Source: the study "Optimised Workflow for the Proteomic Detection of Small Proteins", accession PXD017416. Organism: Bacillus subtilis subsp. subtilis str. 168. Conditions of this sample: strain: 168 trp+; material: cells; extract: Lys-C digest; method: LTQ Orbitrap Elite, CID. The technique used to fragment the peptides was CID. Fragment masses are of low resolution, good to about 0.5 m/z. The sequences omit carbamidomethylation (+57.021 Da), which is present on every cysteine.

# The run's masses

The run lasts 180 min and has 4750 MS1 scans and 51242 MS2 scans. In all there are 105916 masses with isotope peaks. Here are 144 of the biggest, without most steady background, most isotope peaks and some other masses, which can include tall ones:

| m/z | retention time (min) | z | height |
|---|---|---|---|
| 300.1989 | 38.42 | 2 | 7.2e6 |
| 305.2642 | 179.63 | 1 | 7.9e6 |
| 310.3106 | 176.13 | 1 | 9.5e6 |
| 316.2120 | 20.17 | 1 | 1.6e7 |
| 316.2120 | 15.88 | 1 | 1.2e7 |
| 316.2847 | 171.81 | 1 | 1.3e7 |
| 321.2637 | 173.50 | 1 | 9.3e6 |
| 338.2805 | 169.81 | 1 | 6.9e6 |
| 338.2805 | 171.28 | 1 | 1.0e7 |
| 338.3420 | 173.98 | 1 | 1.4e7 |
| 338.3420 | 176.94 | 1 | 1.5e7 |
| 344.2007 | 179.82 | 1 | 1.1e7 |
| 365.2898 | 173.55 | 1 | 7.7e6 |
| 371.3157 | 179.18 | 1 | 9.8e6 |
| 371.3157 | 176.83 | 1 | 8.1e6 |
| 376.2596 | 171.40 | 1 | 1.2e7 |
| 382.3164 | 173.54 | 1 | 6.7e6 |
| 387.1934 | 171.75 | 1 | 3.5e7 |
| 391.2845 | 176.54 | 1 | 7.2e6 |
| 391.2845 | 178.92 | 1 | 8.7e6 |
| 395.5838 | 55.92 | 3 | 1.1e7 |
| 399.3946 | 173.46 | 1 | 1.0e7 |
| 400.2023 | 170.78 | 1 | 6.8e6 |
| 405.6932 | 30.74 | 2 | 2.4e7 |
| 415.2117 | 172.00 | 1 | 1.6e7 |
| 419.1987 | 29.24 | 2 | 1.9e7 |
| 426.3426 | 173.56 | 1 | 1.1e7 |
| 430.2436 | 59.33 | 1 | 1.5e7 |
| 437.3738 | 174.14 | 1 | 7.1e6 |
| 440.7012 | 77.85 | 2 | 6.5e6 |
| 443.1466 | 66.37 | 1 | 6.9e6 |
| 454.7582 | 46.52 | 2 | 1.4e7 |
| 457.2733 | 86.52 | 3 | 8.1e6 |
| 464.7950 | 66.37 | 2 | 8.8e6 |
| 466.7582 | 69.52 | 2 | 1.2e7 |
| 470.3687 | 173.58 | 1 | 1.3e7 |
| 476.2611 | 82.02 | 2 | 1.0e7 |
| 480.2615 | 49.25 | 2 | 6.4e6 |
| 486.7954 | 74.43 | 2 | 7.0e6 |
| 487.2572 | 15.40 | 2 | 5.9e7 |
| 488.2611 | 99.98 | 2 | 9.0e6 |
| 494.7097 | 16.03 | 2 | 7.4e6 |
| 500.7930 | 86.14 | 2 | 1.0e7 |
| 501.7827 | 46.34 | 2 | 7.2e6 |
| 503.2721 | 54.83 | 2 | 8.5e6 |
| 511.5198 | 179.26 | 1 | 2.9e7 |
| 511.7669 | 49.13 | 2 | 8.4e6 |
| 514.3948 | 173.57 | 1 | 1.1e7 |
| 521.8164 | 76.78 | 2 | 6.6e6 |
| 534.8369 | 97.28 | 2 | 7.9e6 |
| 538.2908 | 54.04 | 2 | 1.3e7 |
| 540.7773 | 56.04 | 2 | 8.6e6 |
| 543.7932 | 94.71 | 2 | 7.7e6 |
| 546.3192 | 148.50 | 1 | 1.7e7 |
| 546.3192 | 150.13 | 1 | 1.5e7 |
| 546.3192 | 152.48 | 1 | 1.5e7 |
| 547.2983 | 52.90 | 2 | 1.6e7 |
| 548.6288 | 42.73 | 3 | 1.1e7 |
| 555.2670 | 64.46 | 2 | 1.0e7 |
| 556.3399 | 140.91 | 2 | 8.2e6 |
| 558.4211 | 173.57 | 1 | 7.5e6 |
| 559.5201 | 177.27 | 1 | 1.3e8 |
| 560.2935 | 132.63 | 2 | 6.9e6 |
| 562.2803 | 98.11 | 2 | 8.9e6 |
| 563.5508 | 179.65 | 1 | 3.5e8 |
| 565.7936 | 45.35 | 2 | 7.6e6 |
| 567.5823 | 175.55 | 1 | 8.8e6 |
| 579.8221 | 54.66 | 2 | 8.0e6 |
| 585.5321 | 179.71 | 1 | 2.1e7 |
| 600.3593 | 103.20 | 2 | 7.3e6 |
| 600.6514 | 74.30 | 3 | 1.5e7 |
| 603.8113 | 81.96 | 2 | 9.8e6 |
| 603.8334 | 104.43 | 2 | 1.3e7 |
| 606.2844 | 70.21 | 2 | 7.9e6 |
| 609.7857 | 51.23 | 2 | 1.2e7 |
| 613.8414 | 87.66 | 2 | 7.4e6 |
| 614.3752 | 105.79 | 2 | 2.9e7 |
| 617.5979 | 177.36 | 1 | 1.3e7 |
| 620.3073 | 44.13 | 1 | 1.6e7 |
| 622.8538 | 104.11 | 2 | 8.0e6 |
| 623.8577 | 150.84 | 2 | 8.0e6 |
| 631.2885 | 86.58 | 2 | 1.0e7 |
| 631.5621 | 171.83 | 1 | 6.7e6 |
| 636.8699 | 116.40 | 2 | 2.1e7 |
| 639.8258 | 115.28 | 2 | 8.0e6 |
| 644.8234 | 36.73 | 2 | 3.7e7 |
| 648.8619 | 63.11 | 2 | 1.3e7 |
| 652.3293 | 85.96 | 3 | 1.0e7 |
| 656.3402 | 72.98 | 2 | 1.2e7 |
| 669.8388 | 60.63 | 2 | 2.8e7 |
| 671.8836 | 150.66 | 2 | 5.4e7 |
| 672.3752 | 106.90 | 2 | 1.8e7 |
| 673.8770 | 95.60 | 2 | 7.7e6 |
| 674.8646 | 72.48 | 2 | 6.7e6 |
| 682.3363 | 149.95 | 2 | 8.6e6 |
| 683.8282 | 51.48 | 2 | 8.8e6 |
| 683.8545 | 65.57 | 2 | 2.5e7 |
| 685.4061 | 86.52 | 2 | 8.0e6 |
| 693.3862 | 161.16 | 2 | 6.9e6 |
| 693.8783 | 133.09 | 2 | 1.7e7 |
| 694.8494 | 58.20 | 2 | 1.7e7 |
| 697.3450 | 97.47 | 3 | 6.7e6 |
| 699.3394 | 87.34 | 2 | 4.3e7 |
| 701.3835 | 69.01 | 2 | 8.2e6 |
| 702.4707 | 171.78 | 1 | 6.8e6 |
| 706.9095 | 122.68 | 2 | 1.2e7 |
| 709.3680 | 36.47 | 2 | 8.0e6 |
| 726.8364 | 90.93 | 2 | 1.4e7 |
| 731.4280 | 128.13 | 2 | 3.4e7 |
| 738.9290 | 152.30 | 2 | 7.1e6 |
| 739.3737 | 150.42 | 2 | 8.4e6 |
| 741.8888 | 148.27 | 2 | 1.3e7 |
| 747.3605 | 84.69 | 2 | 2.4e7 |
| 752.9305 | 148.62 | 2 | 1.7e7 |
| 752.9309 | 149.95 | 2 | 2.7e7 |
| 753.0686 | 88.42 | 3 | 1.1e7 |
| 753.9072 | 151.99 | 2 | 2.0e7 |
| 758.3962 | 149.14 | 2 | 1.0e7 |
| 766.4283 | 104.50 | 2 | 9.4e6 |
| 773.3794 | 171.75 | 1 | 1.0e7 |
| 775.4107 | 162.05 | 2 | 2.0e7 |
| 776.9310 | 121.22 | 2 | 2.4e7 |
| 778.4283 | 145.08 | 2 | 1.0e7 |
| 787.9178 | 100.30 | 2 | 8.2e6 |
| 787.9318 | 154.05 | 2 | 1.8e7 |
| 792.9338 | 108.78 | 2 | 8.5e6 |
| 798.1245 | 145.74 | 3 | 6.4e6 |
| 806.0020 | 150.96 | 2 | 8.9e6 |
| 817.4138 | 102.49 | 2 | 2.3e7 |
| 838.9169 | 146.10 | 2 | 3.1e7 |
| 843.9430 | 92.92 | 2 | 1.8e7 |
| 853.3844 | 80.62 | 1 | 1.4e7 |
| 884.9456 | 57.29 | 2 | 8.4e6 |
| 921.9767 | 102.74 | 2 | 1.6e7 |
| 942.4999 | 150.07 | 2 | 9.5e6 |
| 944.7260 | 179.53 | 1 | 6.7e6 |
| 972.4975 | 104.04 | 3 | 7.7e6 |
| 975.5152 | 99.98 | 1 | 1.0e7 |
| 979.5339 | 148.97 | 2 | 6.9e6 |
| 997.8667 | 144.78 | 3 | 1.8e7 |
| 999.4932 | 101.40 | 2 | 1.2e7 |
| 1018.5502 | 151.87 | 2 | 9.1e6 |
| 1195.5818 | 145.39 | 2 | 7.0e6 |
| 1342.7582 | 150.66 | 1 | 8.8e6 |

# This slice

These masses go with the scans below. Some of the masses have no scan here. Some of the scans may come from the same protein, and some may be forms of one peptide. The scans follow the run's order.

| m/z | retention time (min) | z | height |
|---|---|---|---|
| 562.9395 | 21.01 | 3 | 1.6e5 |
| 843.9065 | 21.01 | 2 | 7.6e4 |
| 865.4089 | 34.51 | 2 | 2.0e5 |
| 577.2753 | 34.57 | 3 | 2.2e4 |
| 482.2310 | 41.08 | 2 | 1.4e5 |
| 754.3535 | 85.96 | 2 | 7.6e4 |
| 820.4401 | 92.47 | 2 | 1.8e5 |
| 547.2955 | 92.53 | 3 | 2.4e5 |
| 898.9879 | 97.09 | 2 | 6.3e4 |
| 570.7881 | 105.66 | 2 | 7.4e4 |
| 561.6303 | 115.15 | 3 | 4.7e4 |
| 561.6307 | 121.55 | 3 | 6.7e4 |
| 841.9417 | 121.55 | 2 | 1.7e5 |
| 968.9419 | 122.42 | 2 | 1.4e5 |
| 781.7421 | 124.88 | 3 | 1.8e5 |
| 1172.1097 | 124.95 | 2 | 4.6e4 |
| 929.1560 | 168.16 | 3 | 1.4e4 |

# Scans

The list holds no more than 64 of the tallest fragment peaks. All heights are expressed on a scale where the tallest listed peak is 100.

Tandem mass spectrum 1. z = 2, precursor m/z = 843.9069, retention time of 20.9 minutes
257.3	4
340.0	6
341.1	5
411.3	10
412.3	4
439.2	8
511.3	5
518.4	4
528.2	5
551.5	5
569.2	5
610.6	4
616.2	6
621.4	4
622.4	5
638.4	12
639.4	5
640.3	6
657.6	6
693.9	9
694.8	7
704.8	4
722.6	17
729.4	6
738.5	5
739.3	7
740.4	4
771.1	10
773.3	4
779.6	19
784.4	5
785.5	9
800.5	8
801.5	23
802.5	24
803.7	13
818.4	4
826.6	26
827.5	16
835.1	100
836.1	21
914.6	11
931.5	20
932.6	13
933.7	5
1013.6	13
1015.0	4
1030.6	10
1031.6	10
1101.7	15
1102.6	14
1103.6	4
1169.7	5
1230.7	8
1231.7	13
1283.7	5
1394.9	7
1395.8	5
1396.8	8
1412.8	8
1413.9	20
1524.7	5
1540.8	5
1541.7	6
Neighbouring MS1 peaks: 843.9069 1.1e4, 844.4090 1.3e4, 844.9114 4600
Top candidate: ENGGVEAVEQRNEQK
Confidence in the match: confident, 99%
From: Phosphoserine aminotransferase (serC, P80862)
Interpreted peaks: 257.3 is y2-H2O+, 439.2 is b5-H2O+, 518.4 is y4+, 551.5 is y9++, 569.2 is b6-NH3+, 640.3 is b7-NH3+, 693.9 is y12++, 722.6 is y13++, 738.5 is b8-H2O+, 739.3 is b8-NH3+, 740.4 is b8-NH3+ isotope, 771.1 is b14++ or y14-NH3++, 779.6 is y14++, 784.4 is y6-H2O+, 785.5 is y6-NH3+, 802.5 is y6+, 835.1 is precursor-H2O++, 931.5 is y7+, 932.6 is y7+ isotope, 1013.6 is b10+ or y8-NH3+, 1030.6 is y8+, 1101.7 is y9+, 1169.7 is b11+, 1230.7 is y10+, 1283.7 is b12+, 1412.8 is b13+

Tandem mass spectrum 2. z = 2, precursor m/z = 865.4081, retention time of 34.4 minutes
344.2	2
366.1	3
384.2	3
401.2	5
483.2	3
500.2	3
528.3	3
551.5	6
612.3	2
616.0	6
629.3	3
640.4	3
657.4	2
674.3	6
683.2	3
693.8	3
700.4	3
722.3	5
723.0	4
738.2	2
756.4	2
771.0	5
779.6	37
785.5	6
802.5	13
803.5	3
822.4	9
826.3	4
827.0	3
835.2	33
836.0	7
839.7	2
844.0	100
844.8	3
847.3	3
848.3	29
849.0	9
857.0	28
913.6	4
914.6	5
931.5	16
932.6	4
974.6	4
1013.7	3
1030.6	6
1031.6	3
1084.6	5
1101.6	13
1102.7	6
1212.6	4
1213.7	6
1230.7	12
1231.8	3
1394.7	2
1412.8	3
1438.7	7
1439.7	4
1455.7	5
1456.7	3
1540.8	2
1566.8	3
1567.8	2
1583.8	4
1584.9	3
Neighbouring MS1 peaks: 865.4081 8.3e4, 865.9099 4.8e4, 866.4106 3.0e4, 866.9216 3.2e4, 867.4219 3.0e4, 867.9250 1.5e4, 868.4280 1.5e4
Compared with scan 1, the neutral mass is about 43.00 Da heavier. Recurring here: scan 1's y6+, y7+, y8+, y9+, y9++, y10+ and y14++. Shifted by that mass: that scan's b13+ to 1455.7.
Top candidate: [+43.0058]-ENGGVEAVEQRNEQK
Confidence in the match: probable, 90%
From: Phosphoserine aminotransferase (serC, P80862)
Interpreted peaks: 344.2 is b3+, 384.2 is b4-NH3+, 401.2 is b4+, 483.2 is b5-NH3+, 500.2 is b5+, 551.5 is y9++, 612.3 is b6-NH3+, 616.0 is y10++, 629.3 is b6+, 657.4 is y5-NH3+, 674.3 is y5+, 683.2 is b7-NH3+, 700.4 is b7+, 779.6 is y14++, 785.5 is y6-NH3+, 802.5 is y6+, 803.5 is y6+ isotope, 913.6 is y7-H2O+, 914.6 is y7-NH3+, 931.5 is y7+, 932.6 is y7+ isotope, 1030.6 is y8+, 1031.6 is y8+ isotope, 1084.6 is y9-NH3+, 1101.6 is y9+, 1102.7 is y9+ isotope, 1213.7 is y10-NH3+, 1230.7 is y10+, 1231.8 is y10+ isotope, 1438.7 is b13-NH3+, 1439.7 is b13-NH3+ isotope, 1455.7 is b13+, 1456.7 is b13+ isotope, 1540.8 is y14-NH3+, 1566.8 is b14-NH3+, 1567.8 is b14-NH3+ isotope, 1583.8 is b14+, 1584.9 is b14+ isotope

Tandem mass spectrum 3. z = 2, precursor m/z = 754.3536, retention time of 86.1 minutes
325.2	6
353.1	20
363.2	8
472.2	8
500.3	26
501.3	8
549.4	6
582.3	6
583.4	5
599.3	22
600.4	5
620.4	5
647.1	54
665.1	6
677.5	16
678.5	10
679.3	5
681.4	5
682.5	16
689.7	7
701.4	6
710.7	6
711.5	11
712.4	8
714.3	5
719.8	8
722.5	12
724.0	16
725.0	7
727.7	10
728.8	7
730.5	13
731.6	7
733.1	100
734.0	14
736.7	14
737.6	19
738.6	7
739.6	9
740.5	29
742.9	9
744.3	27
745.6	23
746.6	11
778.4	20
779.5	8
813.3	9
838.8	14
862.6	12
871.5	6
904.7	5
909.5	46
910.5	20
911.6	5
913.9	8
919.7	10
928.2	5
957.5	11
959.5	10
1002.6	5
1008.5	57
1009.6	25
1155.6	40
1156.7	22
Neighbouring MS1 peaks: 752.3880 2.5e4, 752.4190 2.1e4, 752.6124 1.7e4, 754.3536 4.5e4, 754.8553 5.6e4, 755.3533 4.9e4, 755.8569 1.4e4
Top candidate: [+43.0058]-TAHFVMTGAWSEK
Confidence in the match: probable, 85%
From: Phosphoserine aminotransferase (serC, P80862)
Interpreted peaks: 325.2 is a3+, 353.1 is b3+, 363.2 is y3+, 472.2 is a4+, 500.3 is b4+, 501.3 is b4+ isotope, 549.4 is y4+, 582.3 is b5-NH3+, 599.3 is b5+, 600.4 is b5+ isotope, 620.4 is y5+, 647.1 is y11++, 677.5 is y6+, 682.5 is y12++, 730.5 is b6+, 731.6 is b6+ isotope, 745.6 is precursor-H2O++, 778.4 is y7+, 779.5 is y7+ isotope, 909.5 is y8+, 910.5 is y8+ isotope, 959.5 is b9+, 1008.5 is y9+, 1009.6 is y9+ isotope, 1155.6 is y10+, 1156.7 is y10+ isotope

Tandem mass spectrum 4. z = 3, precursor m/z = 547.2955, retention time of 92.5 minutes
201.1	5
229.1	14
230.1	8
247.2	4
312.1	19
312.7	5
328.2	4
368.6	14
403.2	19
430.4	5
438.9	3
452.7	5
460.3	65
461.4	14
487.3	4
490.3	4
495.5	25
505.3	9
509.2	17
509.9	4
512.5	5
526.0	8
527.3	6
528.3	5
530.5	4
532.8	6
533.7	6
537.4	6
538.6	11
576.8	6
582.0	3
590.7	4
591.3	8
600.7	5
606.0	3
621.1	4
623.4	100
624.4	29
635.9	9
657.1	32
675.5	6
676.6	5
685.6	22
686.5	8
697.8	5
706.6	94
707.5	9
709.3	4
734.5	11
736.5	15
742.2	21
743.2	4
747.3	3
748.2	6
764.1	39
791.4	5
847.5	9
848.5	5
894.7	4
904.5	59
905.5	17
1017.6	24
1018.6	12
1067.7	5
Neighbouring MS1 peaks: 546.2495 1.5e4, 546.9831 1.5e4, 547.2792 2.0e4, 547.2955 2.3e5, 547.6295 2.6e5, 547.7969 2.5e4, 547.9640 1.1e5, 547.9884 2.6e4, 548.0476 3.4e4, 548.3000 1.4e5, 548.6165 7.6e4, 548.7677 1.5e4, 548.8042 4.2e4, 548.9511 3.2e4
Top candidate: IDVSKFDVIYGGAQK
Confidence in the match: confident, 99%
From: Phosphoserine aminotransferase (serC, P80862)
Interpreted peaks: 201.1 is a2+, 229.1 is b2+, 312.1 is y6++, 368.6 is y7++, 403.2 is y4+, 452.7 is b8++, 460.3 is y5+, 461.4 is y5+ isotope, 509.2 is b9++, 623.4 is y6+, 624.4 is y6+ isotope, 657.1 is y12++, 706.6 is y13++, 736.5 is y7+, 747.3 is b14++, 764.1 is y14++, 904.5 is b8+, 905.5 is b8+ isotope, 1017.6 is b9+, 1018.6 is b9+ isotope

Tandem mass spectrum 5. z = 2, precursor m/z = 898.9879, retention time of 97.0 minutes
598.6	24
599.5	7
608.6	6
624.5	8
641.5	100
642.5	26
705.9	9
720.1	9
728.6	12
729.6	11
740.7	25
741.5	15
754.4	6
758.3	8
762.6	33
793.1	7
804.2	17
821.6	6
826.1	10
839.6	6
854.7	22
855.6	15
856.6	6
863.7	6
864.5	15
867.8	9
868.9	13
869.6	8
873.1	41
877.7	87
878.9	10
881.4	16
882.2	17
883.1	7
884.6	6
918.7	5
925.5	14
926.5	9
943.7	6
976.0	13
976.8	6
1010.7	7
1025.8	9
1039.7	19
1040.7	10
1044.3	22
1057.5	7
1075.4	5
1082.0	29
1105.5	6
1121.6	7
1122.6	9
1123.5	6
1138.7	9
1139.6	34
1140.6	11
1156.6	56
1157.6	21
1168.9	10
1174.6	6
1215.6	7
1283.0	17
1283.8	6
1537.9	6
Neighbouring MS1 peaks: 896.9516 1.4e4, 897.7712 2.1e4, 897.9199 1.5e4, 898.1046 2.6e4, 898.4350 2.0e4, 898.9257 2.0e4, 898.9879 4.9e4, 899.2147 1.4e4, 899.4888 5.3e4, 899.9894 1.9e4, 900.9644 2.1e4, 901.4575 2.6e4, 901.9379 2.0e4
Top candidate: SWLQNENANVPK[+43.0058]ILK
Confidence in the match: likely, 70%
Competing matches: SWLQNENANVPKILK[+43.0058] (unlikely, 15%)
Positional isomers that this scan does not fully resolve.
From: Phosphoserine aminotransferase (serC, P80862)
Interpreted peaks (best match): 624.5 is y5-NH3+, 641.5 is y5+, 642.5 is y5+ isotope, 705.9 is y12++, 740.7 is y6+, 758.3 is b6+, 762.6 is y13++, 826.1 is b14++, 854.7 is y7+, 855.6 is y7+ isotope, 925.5 is b8-H2O+ or y8+, 943.7 is b8+, 1039.7 is y9+, 1040.7 is y9+ isotope, 1057.5 is b9+, 1138.7 is b10-H2O+, 1139.6 is b10-NH3+, 1140.6 is b10-NH3+ isotope, 1156.6 is b10+, 1157.6 is b10+ isotope, 1168.9 is y10+, 1283.0 is y11+, 1283.8 is y11+ isotope, 1537.9 is b13+

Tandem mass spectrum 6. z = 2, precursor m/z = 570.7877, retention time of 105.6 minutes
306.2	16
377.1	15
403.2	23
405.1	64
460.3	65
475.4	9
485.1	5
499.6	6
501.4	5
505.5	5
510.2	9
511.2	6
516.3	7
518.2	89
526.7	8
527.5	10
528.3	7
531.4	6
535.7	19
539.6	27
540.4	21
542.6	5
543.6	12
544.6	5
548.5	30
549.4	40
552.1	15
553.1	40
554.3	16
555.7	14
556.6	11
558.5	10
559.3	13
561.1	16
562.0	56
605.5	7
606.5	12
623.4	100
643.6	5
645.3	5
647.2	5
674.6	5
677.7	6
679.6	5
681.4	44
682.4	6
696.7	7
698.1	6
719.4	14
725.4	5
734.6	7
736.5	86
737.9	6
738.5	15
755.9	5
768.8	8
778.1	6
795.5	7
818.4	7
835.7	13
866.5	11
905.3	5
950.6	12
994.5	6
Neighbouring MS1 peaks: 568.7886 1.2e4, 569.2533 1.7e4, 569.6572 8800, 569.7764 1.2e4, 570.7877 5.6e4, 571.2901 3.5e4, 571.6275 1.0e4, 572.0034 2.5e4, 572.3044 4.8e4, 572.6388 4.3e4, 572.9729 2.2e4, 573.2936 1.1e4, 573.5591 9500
Compared with scan 4, the neutral mass is about 499.30 Da lighter. The peaks in common include scan 4's y4+, y5+, y6+ and y7+. Moved by the same mass: scan 4's b8+ to 405.1 (b3+ here), b9+ to 518.2 (b4+ here).
Top candidate: [+43.0058]-FDVIYGGAQK
Confidence in the match: probable, 90%
From: Phosphoserine aminotransferase (serC, P80862)
Interpreted peaks: 306.2 is b2+, 377.1 is a3+, 403.2 is y4+, 405.1 is b3+, 460.3 is y5+, 518.2 is b4+, 562.0 is precursor-H2O++, 623.4 is y6+, 681.4 is b5+, 682.4 is b5+ isotope, 719.4 is y7-NH3+, 736.5 is y7+, 738.5 is b6+, 795.5 is b7+, 818.4 is y8-NH3+, 835.7 is y8+, 866.5 is b8+, 950.6 is y9+, 994.5 is b9+

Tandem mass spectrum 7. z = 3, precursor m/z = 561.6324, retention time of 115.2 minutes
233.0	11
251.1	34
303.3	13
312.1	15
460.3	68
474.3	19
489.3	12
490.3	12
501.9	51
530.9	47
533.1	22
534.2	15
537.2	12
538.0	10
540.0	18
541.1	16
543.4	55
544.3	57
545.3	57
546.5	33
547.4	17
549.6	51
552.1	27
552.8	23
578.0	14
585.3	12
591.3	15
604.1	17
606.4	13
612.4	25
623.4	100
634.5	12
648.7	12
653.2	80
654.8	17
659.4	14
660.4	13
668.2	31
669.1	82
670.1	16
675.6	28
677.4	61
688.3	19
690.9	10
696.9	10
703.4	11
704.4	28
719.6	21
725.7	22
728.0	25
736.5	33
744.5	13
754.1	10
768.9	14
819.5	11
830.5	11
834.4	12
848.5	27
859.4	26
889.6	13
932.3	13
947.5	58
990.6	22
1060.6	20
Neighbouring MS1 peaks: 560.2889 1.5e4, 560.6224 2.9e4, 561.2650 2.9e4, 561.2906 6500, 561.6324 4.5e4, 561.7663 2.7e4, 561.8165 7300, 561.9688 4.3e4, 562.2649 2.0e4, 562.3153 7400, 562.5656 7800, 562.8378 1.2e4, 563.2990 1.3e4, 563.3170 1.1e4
Relative to scan 4, this peptide measures about 43.01 Da heavier. Shared peaks include scan 4's y5+, y6+ and y7+. Moved by the same mass, divided by the ion's charge: scan 4's b8+ to 947.5, b8++ to 474.3, b9+ to 1060.6, b9++ to 530.9, b14++ to 768.9.
Top candidate: IDVSK[+43.0058]FDVIYGGAQK
Confidence in the match: likely, 75%
Competing matches: [+43.0058]-IDVSKFDVIYGGAQK (unlikely, 10%)
Positional isomers that this scan does not fully resolve.
From: Phosphoserine aminotransferase (serC, P80862), if the peptide is right
Interpreted peaks (best match): 460.3 is y5+, 474.3 is b8++, 530.9 is b9++, 549.6 is y10++, 612.4 is b10++, 623.4 is y6+, 669.1 is b12++, 728.0 is y13++, 736.5 is y7+, 768.9 is b14++, 848.5 is b7+, 947.5 is b8+, 1060.6 is b9+

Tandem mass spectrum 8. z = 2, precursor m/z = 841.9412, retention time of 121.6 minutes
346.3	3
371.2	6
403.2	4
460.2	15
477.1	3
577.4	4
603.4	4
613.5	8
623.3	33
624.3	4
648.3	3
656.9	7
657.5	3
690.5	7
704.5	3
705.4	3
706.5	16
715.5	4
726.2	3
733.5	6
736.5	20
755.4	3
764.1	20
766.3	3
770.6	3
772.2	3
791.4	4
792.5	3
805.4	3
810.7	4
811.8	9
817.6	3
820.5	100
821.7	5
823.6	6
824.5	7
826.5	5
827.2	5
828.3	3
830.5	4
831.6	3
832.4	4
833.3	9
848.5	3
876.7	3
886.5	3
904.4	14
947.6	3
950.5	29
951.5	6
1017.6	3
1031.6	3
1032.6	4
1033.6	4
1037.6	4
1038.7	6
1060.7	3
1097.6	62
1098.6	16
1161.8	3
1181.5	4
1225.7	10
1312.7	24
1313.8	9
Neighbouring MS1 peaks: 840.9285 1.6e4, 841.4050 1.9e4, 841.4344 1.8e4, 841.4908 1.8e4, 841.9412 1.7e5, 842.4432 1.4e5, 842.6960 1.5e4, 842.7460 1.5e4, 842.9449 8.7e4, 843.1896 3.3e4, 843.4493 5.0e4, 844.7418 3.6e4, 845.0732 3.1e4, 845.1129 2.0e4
Compared with scan 4, this peptide measures about 43.00 Da heavier. The peaks in common include scan 4's y4+, y5+, y6+, y7+, y12++, y13++ and y14++. Shifted by that mass: that scan's b8+ to 947.6, b9+ to 1060.7.
Top candidate: [+43.0058]-IDVSKFDVIYGGAQK
Confidence in the match: probable, 90%
From: Phosphoserine aminotransferase (serC, P80862)
Interpreted peaks: 346.3 is y3+, 371.2 is b3+, 403.2 is y4+, 460.2 is y5+, 613.5 is y11++, 623.3 is y6+, 624.3 is y6+ isotope, 656.9 is y12++, 705.4 is a6+, 706.5 is y13++, 715.5 is b6-H2O+, 733.5 is b6+, 736.5 is y7+, 764.1 is y14++, 830.5 is b7-H2O+, 848.5 is b7+, 947.6 is b8+, 950.5 is y9+, 951.5 is y9+ isotope, 1032.6 is a9+, 1060.7 is b9+, 1097.6 is y10+, 1098.6 is y10+ isotope, 1225.7 is y11+, 1312.7 is y12+, 1313.8 is y12+ isotope

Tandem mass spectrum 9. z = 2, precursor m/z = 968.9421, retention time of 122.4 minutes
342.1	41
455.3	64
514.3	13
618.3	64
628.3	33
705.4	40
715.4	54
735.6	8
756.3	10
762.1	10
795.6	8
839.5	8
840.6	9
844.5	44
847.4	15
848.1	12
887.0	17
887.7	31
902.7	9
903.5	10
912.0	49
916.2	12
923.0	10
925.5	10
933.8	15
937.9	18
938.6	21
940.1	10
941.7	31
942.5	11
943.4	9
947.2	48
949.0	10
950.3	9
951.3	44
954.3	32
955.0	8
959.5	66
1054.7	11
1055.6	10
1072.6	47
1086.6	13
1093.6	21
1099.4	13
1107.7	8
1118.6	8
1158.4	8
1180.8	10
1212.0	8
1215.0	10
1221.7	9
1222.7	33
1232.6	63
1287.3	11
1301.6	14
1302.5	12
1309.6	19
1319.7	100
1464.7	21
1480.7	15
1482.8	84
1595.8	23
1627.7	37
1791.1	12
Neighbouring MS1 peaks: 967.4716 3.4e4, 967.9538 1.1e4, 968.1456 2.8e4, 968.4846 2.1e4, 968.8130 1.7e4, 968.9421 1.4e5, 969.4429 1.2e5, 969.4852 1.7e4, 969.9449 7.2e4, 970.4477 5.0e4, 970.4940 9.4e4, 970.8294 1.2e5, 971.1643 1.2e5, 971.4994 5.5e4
Top candidate: [+43.0058]-AQVLYSCIDESNGFYK
Confidence in the match: probable, 90%
From: Phosphoserine aminotransferase (serC, P80862)
Interpreted peaks: 342.1 is b3+, 455.3 is b4+, 514.3 is y4+, 618.3 is b5+, 628.3 is y5+, 705.4 is b6+, 715.4 is y6+, 844.5 is y7+, 847.4 is b7-H2O+, 912.0 is y15++, 959.5 is y8+, 1072.6 is y9+, 1093.6 is b9+, 1222.7 is b10+, 1232.6 is y10+, 1301.6 is y11-H2O+, 1309.6 is b11+, 1319.7 is y11+, 1464.7 is y12-H2O+, 1480.7 is b13+, 1482.8 is y12+, 1595.8 is y13+, 1627.7 is b14+

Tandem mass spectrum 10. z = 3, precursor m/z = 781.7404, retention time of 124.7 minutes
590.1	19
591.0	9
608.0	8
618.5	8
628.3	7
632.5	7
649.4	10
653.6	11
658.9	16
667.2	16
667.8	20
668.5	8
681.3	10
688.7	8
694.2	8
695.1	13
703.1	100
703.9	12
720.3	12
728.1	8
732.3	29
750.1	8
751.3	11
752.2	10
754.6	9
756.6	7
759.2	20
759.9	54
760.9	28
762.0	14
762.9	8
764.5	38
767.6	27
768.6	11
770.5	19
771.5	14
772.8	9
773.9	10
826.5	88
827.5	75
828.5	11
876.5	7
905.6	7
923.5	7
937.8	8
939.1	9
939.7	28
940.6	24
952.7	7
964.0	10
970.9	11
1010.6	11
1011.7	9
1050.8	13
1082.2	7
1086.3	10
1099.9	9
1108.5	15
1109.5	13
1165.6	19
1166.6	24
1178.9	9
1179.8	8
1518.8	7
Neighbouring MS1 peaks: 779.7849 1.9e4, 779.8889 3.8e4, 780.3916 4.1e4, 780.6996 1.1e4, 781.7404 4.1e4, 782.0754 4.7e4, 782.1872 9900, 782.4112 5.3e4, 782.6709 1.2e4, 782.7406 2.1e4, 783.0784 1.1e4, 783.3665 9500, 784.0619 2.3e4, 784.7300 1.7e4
Top candidate: [+43.0058]-MERTTNFNAGPAALPLEVLQK
Confidence in the match: unlikely, 25%
From: Phosphoserine aminotransferase (serC, P80862), if the peptide is right
Interpreted peaks: 590.1 is y11++, 618.5 is y12++, 703.1 is b13++, 826.5 is y7+, 905.6 is b7-H2O+, 923.5 is b7+, 939.7 is y8+, 1010.6 is y9+, 1011.7 is y9+ isotope, 1108.5 is b9+, 1109.5 is b9+ isotope, 1165.6 is b10+, 1178.9 is y11+, 1179.8 is y11+ isotope

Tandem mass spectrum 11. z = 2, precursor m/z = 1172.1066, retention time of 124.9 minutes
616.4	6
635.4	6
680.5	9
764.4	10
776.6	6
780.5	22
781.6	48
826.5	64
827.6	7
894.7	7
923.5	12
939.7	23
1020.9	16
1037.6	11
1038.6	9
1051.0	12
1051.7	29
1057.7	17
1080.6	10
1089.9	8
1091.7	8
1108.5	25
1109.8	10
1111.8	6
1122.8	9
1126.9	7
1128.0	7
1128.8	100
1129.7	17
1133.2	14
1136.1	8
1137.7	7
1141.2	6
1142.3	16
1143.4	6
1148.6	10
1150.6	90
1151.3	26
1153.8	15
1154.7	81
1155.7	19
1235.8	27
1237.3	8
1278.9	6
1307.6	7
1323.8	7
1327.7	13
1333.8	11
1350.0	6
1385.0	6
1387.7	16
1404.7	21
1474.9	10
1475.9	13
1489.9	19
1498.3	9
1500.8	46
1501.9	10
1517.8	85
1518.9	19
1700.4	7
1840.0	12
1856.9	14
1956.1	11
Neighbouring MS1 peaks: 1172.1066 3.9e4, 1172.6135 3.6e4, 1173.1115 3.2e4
Top candidate: [+43.0058]-MERTTNFNAGPAALPLEVLQK
Confidence in the match: possible, 50%
From: Phosphoserine aminotransferase (serC, P80862), if the peptide is right
Interpreted peaks: 616.4 is y5+, 826.5 is y7+, 827.6 is y7+ isotope, 923.5 is b7+, 939.7 is y8+, 1020.9 is y19++, 1037.6 is b8+, 1038.6 is b8+ isotope, 1080.6 is a9+, 1108.5 is b9+, 1235.8 is y12+, 1387.7 is b13-NH3+, 1404.7 is b13+, 1500.8 is b14-NH3+, 1501.9 is b14-NH3+ isotope, 1517.8 is b14+, 1518.9 is b14+ isotope, 1856.9 is b17+, 1956.1 is b18+

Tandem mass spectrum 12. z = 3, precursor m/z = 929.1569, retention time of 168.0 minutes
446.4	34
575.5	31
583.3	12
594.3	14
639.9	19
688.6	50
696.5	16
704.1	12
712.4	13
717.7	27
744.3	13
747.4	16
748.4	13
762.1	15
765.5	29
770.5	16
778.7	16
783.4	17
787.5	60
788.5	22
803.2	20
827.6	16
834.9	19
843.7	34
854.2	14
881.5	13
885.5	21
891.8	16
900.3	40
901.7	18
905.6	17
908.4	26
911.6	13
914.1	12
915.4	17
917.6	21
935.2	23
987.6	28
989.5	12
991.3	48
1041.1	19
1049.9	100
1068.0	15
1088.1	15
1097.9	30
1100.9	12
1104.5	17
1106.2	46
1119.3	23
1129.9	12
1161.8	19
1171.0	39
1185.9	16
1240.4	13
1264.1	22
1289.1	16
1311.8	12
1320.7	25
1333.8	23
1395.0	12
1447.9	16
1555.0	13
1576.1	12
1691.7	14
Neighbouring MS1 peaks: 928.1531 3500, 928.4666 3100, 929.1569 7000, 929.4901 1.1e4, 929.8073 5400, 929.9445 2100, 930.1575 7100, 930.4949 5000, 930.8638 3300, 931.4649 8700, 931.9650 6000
Top candidate: ADSLYNTPPTFAIYMLSLVLEWLK
Confidence in the match: probable, 90%
From: Phosphoserine aminotransferase (serC, P80862)
Interpreted peaks: 446.4 is y3+, 575.5 is y4+, 639.9 is b12++, 688.6 is y5+, 696.5 is b13++, 747.4 is b7-H2O+, 765.5 is b7+, 770.5 is y6-NH3+, 787.5 is y6+, 788.5 is y6+ isotope, 843.7 is b15++, 900.3 is b16++, 914.1 is y15++, 987.6 is y8+, 991.3 is b18-H2O++, 1049.9 is b19++, 1100.9 is y9+, 1106.2 is b20++, 1161.8 is b21-H2O++, 1171.0 is b21++, 1395.0 is y11+, 1555.0 is b14+

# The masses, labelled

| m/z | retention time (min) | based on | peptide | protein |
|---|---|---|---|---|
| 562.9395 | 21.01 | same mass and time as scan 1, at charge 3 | ENGGVEAVEQRNEQK | serC |
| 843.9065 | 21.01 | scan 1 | ENGGVEAVEQRNEQK | serC |
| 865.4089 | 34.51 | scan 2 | [+43.0058]-ENGGVEAVEQRNEQK | serC |
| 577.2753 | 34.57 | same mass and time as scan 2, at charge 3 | [+43.0058]-ENGGVEAVEQRNEQK | serC |
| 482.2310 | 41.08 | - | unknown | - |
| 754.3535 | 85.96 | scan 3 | [+43.0058]-TAHFVMTGAWSEK | serC |
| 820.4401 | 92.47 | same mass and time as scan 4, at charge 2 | IDVSKFDVIYGGAQK | serC |
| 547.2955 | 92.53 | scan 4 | IDVSKFDVIYGGAQK | serC |
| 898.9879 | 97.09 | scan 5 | SWLQNENANVPK[+43.0058]ILK (site uncertain) | serC |
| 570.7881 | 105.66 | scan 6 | [+43.0058]-FDVIYGGAQK | serC |
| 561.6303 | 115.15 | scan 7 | IDVSK[+43.0058]FDVIYGGAQK (uncertain) | serC, if the peptide is right |
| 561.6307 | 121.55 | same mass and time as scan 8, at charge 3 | [+43.0058]-IDVSKFDVIYGGAQK | serC |
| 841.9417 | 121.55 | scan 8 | [+43.0058]-IDVSKFDVIYGGAQK | serC |
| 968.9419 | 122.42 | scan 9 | [+43.0058]-AQVLYSCIDESNGFYK | serC |
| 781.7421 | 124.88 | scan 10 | [+43.0058]-MERTTNFNAGPAALPLEVLQK (only a guess) | serC, if the peptide is right |
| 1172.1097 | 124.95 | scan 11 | [+43.0058]-MERTTNFNAGPAALPLEVLQK (uncertain) | serC, if the peptide is right |
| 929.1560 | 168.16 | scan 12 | ADSLYNTPPTFAIYMLSLVLEWLK | serC |

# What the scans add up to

- Scans 1, 2, 3, 4, 5, 6, 8, 9 and 12: 7 peptides of Phosphoserine aminotransferase (serC, P80862). These scans cover residues 93-105, 180-194, 209-223 and 230-284 of its 359 residues. Scans 7, 10 and 11 may belong here too.